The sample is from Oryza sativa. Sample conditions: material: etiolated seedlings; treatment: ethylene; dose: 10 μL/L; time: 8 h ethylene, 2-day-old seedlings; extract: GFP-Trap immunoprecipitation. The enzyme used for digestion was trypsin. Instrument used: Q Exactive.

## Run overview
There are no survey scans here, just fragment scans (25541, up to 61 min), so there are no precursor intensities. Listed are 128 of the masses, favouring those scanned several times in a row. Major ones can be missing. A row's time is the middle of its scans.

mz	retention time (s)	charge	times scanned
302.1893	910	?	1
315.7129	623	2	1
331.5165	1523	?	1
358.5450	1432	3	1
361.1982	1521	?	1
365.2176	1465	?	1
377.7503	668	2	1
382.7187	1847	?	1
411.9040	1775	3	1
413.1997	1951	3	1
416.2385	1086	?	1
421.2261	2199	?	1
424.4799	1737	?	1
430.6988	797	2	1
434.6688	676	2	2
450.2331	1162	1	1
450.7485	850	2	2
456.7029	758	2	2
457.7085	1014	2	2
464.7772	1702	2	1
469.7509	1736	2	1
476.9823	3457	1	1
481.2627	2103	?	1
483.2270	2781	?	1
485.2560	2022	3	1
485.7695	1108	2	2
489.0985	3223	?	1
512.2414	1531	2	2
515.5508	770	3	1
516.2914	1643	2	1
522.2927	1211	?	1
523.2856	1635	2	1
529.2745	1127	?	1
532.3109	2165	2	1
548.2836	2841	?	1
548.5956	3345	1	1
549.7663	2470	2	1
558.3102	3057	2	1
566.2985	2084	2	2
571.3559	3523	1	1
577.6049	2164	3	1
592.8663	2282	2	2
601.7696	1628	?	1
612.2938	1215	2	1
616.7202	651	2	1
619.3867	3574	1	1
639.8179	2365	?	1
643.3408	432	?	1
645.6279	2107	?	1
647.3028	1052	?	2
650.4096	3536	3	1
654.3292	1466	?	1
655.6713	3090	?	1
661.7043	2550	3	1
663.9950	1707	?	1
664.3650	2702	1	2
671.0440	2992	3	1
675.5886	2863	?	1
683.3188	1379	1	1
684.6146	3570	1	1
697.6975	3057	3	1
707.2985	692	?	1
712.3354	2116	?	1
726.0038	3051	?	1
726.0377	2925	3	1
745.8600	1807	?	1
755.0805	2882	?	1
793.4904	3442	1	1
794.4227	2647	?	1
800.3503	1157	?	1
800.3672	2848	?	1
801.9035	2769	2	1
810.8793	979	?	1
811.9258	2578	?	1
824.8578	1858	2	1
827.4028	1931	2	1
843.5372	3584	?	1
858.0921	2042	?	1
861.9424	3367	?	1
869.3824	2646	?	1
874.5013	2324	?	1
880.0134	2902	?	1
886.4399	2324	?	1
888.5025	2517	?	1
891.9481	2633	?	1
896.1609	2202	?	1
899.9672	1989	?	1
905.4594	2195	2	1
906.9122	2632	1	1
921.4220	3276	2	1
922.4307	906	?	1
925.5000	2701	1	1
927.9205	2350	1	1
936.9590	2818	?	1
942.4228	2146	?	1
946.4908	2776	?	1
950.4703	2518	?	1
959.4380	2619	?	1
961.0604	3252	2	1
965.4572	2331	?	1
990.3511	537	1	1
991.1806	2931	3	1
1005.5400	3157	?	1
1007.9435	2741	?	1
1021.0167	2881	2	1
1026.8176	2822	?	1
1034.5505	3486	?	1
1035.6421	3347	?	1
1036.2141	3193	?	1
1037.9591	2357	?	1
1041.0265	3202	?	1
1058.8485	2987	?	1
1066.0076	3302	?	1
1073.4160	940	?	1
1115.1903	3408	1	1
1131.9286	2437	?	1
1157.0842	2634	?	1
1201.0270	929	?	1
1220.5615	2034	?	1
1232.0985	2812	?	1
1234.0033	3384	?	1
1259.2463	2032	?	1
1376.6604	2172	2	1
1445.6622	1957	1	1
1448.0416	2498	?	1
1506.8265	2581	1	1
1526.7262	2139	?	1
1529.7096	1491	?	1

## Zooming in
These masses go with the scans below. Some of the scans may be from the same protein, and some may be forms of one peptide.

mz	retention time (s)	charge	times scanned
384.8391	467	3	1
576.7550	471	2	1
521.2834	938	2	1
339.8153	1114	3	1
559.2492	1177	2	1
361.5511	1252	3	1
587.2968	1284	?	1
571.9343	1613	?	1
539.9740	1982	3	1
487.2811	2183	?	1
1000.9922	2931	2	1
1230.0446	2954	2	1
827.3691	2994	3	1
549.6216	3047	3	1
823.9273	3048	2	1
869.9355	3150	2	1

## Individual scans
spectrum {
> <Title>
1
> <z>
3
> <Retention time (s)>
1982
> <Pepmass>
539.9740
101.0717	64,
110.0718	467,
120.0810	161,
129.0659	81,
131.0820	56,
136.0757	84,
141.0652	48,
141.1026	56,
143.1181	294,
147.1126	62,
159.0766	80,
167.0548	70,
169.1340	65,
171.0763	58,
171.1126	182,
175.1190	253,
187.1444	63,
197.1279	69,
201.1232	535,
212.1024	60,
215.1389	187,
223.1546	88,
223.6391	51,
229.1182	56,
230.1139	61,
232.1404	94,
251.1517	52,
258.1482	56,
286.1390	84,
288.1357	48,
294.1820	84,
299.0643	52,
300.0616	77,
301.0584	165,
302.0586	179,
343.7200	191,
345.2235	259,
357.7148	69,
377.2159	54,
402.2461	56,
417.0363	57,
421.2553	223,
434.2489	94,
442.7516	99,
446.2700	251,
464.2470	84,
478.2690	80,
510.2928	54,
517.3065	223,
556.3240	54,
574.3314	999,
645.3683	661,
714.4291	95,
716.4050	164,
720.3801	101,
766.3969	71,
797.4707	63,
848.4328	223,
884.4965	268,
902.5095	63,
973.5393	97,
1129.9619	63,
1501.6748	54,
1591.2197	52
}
Assignment: AVIHPPVTSAAGATLGR
Assignment confidence: near certain
From: a variant or close relative of Pyruvate decarboxylase 1 (PDC1, Q0DHF6)
Fragment annotation: 101.07 internal AG-28, 110.07 immonium H, 129.07 internal AG, 131.08 internal SA-28, 141.07 internal SA-18, 143.12 a2, 159.08 internal SA, 169.13 internal PV-28, 171.11 b2, 175.12 y1, 187.14 internal TL-28, 197.13 internal PV, 201.12 internal VT, 212.10 internal SAA-18, 215.14 internal TL, 223.15 internal IH-28, 223.64 y4^2, 230.11 internal SAA, 232.14 y2, 251.15 internal IH, 294.18 internal PPV, 345.22 y3, 357.71 b7^2, 421.26 b4, 442.75 b9-18^2, 446.27 y4, 478.27 b10-18^2, 517.31 y5, 556.32 y6-18, 574.33 y6, 645.37 y7, 714.43 b7, 716.41 y8, 797.47 b8-18, 884.50 b9-18, 902.51 b9, 973.54 b10

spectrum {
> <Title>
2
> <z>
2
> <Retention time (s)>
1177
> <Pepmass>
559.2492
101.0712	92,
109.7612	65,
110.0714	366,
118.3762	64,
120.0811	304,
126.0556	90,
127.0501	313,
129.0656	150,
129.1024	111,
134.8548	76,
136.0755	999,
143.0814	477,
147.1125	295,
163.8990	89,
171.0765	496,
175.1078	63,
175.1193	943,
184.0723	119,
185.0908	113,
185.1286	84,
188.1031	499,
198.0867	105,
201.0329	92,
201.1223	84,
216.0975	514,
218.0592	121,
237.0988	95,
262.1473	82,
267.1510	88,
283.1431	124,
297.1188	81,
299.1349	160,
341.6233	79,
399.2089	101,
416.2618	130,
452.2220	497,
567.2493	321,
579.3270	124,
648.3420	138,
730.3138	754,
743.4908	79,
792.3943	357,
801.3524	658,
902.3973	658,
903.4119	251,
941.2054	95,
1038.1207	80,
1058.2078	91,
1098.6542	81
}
Assignment: NTTAYDNYR
Assignment confidence: near certain
From: Pyruvate decarboxylase 1 (PDC1, Q0DHF6)
Fragment annotation: 136.08 immonium Y, 175.12 y1, 188.10 a2, 198.09 b2-18, 216.10 b2, 299.13 b3-18, 452.22 y3, 567.25 y4, 730.31 y5, 801.35 y6, 902.40 y7

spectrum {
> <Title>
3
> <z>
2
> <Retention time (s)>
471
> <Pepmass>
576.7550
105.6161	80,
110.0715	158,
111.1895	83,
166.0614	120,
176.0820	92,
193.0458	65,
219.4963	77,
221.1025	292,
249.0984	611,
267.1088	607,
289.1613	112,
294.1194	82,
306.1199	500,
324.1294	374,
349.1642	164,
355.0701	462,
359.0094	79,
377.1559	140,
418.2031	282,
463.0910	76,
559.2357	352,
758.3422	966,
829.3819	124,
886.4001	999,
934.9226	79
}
Assignment: EHGAPQDENR
Assignment confidence: near certain
From: Superoxide dismutase [Cu-Zn] 2 (SODCC2, P28757)
Fragment annotation: 110.07 immonium H, 249.10 b2-18, 267.11 b2, 289.16 y2, 306.12 b3-18, 324.13 b3, 377.16 b4-18, 418.20 y3, 758.34 y6, 829.38 y7, 886.40 y8

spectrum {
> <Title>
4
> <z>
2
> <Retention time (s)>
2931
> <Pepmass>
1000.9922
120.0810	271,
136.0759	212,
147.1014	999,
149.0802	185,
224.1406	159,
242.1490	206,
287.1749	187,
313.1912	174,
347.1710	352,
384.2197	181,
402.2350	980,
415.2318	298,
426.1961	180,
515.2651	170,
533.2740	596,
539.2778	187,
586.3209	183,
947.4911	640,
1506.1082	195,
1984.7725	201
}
Assignment: AFAGIAESSGYPFAVMPSAK
Assignment confidence: toss-up
From: Pyruvate decarboxylase 1 (PDC1, Q0DHF6), if the peptide is right
Fragment annotation: 120.08 immonium F, 136.08 immonium Y, 242.15 internal AGI, 287.17 y3-18, 347.17 b4, 384.22 y4-18, 402.24 y4, 415.23 internal PFAV, 515.27 y5-18, 533.27 y5, 947.49 y9

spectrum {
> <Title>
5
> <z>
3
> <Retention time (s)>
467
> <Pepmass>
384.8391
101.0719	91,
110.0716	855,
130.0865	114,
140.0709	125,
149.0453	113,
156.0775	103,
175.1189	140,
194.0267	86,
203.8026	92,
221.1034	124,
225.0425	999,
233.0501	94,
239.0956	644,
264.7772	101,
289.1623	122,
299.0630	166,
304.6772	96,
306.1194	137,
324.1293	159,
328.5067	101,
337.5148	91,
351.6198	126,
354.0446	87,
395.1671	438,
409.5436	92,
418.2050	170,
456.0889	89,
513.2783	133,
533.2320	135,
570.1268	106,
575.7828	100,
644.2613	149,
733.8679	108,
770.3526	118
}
The same neutral mass as scan 3, at another charge and at about the same time. Recurring here: scan 3's b3, y2 and y3.
Assignment: EHGAPQDENR
Assignment confidence: near certain
From: Superoxide dismutase [Cu-Zn] 2 (SODCC2, P28757)
Fragment annotation: 101.07 immonium Q, 110.07 immonium H, 175.12 y1, 289.16 y2, 306.12 b3-18, 324.13 b3, 395.17 b4, 418.21 y3, 533.23 y4, 644.26 y5-17

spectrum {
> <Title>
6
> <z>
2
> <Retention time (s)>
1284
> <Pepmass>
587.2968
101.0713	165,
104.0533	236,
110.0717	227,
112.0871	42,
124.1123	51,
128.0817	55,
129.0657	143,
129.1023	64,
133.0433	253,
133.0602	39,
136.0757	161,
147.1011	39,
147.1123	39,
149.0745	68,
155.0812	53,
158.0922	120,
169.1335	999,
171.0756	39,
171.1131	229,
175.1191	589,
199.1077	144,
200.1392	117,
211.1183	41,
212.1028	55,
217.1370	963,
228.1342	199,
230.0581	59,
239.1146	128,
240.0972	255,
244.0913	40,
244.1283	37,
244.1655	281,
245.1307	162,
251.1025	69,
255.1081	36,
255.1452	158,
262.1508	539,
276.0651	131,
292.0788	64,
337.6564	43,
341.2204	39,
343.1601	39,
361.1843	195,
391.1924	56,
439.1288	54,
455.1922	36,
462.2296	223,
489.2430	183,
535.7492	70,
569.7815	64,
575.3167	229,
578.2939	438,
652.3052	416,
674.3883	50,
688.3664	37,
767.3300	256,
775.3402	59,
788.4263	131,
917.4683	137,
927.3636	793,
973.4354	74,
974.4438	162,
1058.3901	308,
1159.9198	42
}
Assignment: QQENVLAESR
Assignment confidence: near certain
From: Tubulin-specific chaperone A (P0643F09.19-1, Q6K6A8)
Fragment annotation: 101.07 a1, 112.09 immonium R-17, 158.09 y1-17, 175.12 y1, 239.11 b2-18, 240.10 b2-17, 262.15 y2, 343.16 internal ENV, 391.19 y3, 462.23 y4, 575.32 y5, 578.29 p-18^2, 674.39 y6, 788.43 y7, 917.47 y8

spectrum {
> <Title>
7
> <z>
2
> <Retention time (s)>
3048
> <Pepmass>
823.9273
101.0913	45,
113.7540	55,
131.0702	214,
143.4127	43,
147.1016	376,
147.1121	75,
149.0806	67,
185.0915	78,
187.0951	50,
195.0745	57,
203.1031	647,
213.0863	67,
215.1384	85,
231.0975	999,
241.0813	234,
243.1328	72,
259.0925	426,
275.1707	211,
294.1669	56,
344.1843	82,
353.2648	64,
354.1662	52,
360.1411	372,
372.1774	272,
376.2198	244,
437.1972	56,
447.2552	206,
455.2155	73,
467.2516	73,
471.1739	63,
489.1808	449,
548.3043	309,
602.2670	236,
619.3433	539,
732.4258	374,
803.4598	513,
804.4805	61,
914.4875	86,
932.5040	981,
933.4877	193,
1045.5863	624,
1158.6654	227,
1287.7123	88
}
Assignment: TEEELIEAIATATGAK
Assignment confidence: near certain
From: Pyruvate decarboxylase 1 (PDC1, Q0DHF6)
Fragment annotation: 147.11 y1, 203.10 a2, 213.09 b2-18, 215.14 internal EL-28, 231.10 b2, 241.08 internal EE-18, 243.13 internal EL, 259.09 internal EE, 275.17 y3, 354.17 internal EEL-18, 360.14 b3, 372.18 internal EEL, 376.22 y4, 447.26 y5, 471.17 b4-18, 489.18 b4, 548.30 y6, 602.27 b5, 619.34 y7, 732.43 y8, 803.46 y9, 914.49 y10-18, 932.50 y10, 1045.59 y11, 1158.67 y12, 1287.71 y13

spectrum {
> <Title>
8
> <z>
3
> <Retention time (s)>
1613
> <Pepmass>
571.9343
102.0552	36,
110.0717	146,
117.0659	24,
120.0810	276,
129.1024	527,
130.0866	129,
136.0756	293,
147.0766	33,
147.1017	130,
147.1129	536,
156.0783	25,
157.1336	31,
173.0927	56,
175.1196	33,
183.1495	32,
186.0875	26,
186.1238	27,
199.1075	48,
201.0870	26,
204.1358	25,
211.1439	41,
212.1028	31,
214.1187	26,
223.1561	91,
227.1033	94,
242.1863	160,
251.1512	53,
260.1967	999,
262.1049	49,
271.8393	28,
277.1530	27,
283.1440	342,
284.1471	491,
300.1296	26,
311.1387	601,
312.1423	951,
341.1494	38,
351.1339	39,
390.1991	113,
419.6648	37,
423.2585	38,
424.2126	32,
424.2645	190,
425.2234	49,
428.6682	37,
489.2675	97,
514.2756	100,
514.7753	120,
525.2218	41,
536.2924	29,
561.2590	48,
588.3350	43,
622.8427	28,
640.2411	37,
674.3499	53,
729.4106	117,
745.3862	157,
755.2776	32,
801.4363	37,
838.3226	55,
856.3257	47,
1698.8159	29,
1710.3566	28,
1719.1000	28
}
Assignment: HIGGC[Carbamidomethyl]DDTLALNNEGK
Assignment confidence: near certain
From: Glutaredoxin-C6 (GRXC6, P55142)
Fragment annotation: 102.06 immonium E, 110.07 immonium H, 129.10 y1-18, 130.09 y1-17, 147.11 y1, 186.12 y2-18, 204.14 y2, 223.16 a2, 251.15 b2, 419.66 b8-18^2, 428.67 b8^2, 525.22 b5, 561.26 y5, 640.24 b6, 674.35 y6, 745.39 y7, 755.28 b7, 838.32 b8-18, 856.33 b8

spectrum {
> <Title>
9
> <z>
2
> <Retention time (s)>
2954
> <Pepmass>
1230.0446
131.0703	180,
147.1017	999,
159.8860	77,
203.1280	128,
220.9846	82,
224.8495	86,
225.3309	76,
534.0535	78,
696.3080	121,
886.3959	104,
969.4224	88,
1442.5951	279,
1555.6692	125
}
Assignment: EMLSGDTAVIAETGDSWFNC[Carbamidomethyl]QK
Assignment confidence: toss-up
From: Pyruvate decarboxylase 1 (PDC1, Q0DHF6), if the peptide is right
Fragment annotation: 696.31 y5, 886.40 b9-18, 969.42 y7, 1442.60 y12, 1555.67 y13

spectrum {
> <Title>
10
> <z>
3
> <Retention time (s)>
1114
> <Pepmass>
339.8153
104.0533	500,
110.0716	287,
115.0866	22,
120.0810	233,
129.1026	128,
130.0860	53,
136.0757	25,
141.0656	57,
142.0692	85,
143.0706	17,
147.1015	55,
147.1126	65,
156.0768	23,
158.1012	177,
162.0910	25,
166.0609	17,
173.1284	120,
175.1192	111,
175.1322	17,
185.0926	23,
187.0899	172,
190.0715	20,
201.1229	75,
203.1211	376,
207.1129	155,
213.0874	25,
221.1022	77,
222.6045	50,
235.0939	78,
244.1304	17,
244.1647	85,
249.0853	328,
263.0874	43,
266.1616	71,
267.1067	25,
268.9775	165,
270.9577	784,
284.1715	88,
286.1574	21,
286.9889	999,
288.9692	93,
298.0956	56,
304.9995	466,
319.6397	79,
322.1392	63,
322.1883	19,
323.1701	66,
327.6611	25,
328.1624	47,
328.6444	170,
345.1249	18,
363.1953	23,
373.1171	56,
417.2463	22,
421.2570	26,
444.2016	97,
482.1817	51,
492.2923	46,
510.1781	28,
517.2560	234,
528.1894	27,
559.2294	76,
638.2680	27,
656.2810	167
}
Assignment: MMVPDC[Carbamidomethyl]HK
Assignment confidence: near certain
From: Tubulin-specific chaperone A (P0643F09.19-1, Q6K6A8)
Fragment annotation: 104.05 immonium M, 110.07 immonium H, 129.10 y1-18, 130.09 y1-17, 147.11 y1, 222.60 y3^2, 235.09 a2, 263.09 b2, 266.16 y2-18, 284.17 y2, 319.64 y5-18^2, 328.64 y5^2, 373.12 internal PDC[Carbamidomethyl], 444.20 y3, 510.18 internal PDC[Carbamidomethyl]H, 559.23 y4, 638.27 y5-18, 656.28 y5

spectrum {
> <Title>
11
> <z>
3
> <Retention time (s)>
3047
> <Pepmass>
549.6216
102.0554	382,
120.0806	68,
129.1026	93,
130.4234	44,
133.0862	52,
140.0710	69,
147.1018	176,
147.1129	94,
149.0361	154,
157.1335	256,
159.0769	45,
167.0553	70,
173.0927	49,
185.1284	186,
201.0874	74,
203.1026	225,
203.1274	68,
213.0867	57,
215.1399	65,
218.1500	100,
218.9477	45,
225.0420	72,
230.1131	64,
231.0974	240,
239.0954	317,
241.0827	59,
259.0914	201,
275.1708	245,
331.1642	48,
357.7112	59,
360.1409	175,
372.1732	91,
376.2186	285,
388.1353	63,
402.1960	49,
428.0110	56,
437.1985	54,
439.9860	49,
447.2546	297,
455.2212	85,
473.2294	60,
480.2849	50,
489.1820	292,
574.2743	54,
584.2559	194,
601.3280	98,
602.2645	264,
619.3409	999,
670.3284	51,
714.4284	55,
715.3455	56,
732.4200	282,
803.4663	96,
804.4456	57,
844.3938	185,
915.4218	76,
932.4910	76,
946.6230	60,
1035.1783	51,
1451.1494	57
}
Same neutral mass as scan 7, at another charge and at about the same time. Shared peaks include that scan's y1, y3, y4, y5, y7, y8, y9 and y10.
Assignment: TEEELIEAIATATGAK
Assignment confidence: near certain
From: Pyruvate decarboxylase 1 (PDC1, Q0DHF6)
Fragment annotation: 102.06 immonium E, 129.10 y1-18, 147.11 y1, 157.13 internal AI-28, 159.08 internal TG, 173.09 internal AT, 185.13 internal AI, 201.09 internal EA, 203.10 a2, 213.09 b2-18, 218.15 y2, 230.11 internal ATG, 231.10 b2, 241.08 internal EE-18, 259.09 internal EE, 275.17 y3, 357.71 y8-18^2, 360.14 b3, 372.17 internal EEL, 376.22 y4, 388.14 internal EEE, 447.25 y5, 489.18 b4, 574.27 a5, 584.26 b5-18, 601.33 y7-18, 602.26 b5, 619.34 y7, 715.35 b6, 732.42 y8, 803.47 y9, 844.39 b7, 915.42 b8, 932.49 y10

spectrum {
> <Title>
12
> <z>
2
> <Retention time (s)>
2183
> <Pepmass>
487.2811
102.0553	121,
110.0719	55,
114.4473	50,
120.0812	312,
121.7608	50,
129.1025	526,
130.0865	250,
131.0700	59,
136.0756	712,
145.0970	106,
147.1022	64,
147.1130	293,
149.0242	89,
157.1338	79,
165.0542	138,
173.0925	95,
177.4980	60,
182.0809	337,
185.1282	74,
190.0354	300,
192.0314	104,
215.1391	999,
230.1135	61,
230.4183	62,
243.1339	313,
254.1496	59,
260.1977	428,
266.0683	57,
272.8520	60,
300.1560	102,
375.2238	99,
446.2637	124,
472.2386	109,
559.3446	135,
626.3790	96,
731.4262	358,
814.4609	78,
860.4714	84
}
Assignment: LETALADLK
Assignment confidence: near certain
From: Tubulin-specific chaperone A (P0643F09.19-1, Q6K6A8)
Fragment annotation: 102.06 immonium E, 129.10 y1-18, 130.09 y1-17, 145.10 internal TA-28, 147.11 y1, 157.13 internal AL-28, 173.09 internal TA, 185.13 internal AL, 215.14 a2, 243.13 b2, 260.20 y2, 300.16 internal LAD, 375.22 y3, 446.26 y4, 559.34 y5, 731.43 y7, 860.47 y8

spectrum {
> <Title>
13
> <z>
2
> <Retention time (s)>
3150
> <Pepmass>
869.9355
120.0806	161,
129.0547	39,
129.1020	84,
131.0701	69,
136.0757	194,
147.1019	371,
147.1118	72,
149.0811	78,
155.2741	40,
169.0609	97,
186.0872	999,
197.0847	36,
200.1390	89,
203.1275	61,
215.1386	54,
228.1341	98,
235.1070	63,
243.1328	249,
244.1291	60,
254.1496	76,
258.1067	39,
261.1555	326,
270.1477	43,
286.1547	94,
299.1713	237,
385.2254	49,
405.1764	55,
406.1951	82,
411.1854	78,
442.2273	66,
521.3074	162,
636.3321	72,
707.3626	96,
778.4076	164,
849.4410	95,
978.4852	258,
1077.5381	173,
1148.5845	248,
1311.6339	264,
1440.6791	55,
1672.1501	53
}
Assignment: ANLEYAVEAAADFLNK
Assignment confidence: near certain
From: Pyruvate decarboxylase 1 (PDC1, Q0DHF6)
Fragment annotation: 120.08 immonium F, 129.10 y1-18, 136.08 immonium Y, 147.11 y1, 169.06 b2-17, 186.09 b2, 200.14 internal NL-28, 215.14 internal LE-28, 228.13 internal NL, 235.11 internal YA, 243.13 internal LE, 244.13 y2-17, 258.11 internal AAD, 261.16 y2, 299.17 b3, 405.18 internal AADF, 406.20 internal LEY, 411.19 b4-17, 521.31 y4, 636.33 y5, 707.36 y6, 778.41 y7, 849.44 y8, 978.49 y9, 1077.54 y10, 1148.58 y11, 1311.63 y12, 1440.68 y13

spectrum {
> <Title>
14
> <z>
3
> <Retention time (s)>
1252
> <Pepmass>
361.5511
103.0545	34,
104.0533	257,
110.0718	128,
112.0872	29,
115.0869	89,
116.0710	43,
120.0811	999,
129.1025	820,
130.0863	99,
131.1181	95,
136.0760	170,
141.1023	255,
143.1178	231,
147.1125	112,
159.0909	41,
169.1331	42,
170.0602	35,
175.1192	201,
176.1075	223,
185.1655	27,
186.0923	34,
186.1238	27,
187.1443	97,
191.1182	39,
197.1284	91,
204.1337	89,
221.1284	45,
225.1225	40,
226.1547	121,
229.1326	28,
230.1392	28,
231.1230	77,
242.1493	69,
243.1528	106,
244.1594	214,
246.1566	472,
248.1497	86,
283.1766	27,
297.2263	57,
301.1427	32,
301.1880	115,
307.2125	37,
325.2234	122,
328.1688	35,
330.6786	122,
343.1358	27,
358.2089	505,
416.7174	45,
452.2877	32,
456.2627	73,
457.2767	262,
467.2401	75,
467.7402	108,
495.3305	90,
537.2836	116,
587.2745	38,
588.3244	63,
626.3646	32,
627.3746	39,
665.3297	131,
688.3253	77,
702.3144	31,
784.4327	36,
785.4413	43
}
Assignment: AVKPVMVGGPK
Assignment confidence: near certain
From: Pyruvate decarboxylase 1 (PDC1, Q0DHF6)
Fragment annotation: 104.05 immonium M, 129.10 y1-18, 130.09 y1-17, 141.10 b3-18^2, 143.12 a2, 147.11 y1, 226.15 y2-18, 283.18 y3-18, 301.19 y3, 325.22 internal VKP, 328.17 internal PVM, 358.21 y4, 456.26 internal KPVM, 457.28 y5, 495.33 b5, 588.32 y6, 626.36 b6, 784.43 y8

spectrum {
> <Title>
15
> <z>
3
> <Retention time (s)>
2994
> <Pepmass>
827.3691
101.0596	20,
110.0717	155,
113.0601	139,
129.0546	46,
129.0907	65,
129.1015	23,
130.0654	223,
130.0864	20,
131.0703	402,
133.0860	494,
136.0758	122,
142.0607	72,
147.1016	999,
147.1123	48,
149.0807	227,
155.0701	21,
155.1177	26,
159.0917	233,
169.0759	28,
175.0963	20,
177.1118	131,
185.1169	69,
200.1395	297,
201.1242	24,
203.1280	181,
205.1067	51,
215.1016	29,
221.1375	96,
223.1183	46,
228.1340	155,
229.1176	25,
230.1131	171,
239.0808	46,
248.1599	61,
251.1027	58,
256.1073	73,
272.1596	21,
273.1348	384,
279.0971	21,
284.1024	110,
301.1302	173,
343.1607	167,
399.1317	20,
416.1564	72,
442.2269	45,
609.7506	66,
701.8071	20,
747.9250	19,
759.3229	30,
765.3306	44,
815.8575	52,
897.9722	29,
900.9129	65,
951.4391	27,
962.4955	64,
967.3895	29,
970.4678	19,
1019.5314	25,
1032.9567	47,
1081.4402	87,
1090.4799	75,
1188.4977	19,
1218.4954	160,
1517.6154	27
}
Assignment: NWDYTGLIDAIHNSDGNC[Carbamidomethyl]WTK
Assignment confidence: near certain
From: Pyruvate decarboxylase 1 (PDC1, Q0DHF6)
Fragment annotation: 110.07 immonium H, 129.10 y1-18, 130.09 y1-17, 136.08 immonium Y, 147.11 y1, 159.09 immonium W, 248.16 y2, 272.16 internal TGL, 273.13 a2, 284.10 b2-17, 301.13 b2, 399.13 b3-17, 416.16 b3, 609.75 y10^2, 701.81 y12^2, 759.32 y13^2, 765.33 y6, 815.86 y14^2, 900.91 y16^2, 951.44 y17^2, 967.39 y8, 1032.96 y18^2, 1081.44 y9, 1090.48 y19^2, 1218.50 y10, 1517.62 y13

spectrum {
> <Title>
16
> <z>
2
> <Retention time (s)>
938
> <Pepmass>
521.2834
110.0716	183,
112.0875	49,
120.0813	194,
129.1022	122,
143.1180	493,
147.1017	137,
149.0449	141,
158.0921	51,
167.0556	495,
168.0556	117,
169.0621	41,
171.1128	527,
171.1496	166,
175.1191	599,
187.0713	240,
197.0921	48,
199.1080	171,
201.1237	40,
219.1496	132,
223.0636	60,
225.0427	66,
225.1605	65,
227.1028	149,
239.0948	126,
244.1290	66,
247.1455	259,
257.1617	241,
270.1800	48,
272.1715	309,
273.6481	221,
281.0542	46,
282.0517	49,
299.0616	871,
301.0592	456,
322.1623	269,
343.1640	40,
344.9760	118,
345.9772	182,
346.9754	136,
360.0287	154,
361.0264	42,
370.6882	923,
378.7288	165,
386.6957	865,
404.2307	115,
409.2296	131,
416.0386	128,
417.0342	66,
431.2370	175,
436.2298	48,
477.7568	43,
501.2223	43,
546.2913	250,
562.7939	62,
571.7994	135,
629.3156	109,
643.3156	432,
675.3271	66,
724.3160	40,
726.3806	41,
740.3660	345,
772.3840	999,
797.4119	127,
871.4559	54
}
Assignment: GLVPEHHPR
Assignment confidence: near certain
From: Pyruvate decarboxylase 1 (PDC1, Q0DHF6)
Fragment annotation: 110.07 immonium H, 112.09 immonium R-17, 143.12 a2, 158.09 y1-17, 171.11 b2, 175.12 y1, 270.18 b3, 272.17 y2, 273.65 y4^2, 386.70 y6^2, 409.23 y3, 436.23 y7^2, 501.22 internal PEHH, 546.29 y4, 675.33 y5, 772.38 y6, 871.46 y7

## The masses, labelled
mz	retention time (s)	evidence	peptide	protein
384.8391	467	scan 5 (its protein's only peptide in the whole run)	EHGAPQDENR	SODCC2 (rests on one peptide)
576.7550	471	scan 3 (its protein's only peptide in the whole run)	EHGAPQDENR	SODCC2 (rests on one peptide)
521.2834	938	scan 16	GLVPEHHPR	PDC1
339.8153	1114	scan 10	MMVPDC[Carbamidomethyl]HK	Tubulin-specific chaperone A (Q6K6A8)
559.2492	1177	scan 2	NTTAYDNYR	PDC1
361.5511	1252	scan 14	AVKPVMVGGPK	PDC1
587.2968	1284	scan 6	QQENVLAESR	Tubulin-specific chaperone A (Q6K6A8)
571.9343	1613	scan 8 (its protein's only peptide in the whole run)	HIGGC[Carbamidomethyl]DDTLALNNEGK	GRXC6 (rests on one peptide)
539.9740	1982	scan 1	AVIHPPVTSAAGATLGR	a variant or close relative of PDC1
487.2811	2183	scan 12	LETALADLK	Tubulin-specific chaperone A (Q6K6A8)
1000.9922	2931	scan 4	AFAGIAESSGYPFAVMPSAK (uncertain)	PDC1, if the peptide is right
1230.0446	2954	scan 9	EMLSGDTAVIAETGDSWFNC[Carbamidomethyl]QK (uncertain)	PDC1, if the peptide is right
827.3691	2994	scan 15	NWDYTGLIDAIHNSDGNC[Carbamidomethyl]WTK	PDC1
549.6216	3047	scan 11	TEEELIEAIATATGAK	PDC1
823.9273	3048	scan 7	TEEELIEAIATATGAK	PDC1
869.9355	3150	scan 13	ANLEYAVEAAADFLNK	PDC1

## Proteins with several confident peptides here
- Scans 1, 2, 7, 11, 13, 14, 15 and 16: 7 peptides of Pyruvate decarboxylase 1 (PDC1, Q0DHF6) or of its close relatives. Scans 4 and 9 may belong here too.
- Scans 6, 10 and 12: 3 peptides of Tubulin-specific chaperone A (P0643F09.19-1, Q6K6A8). These scans cover residues 50-67 and 69-77 of its 112 residues.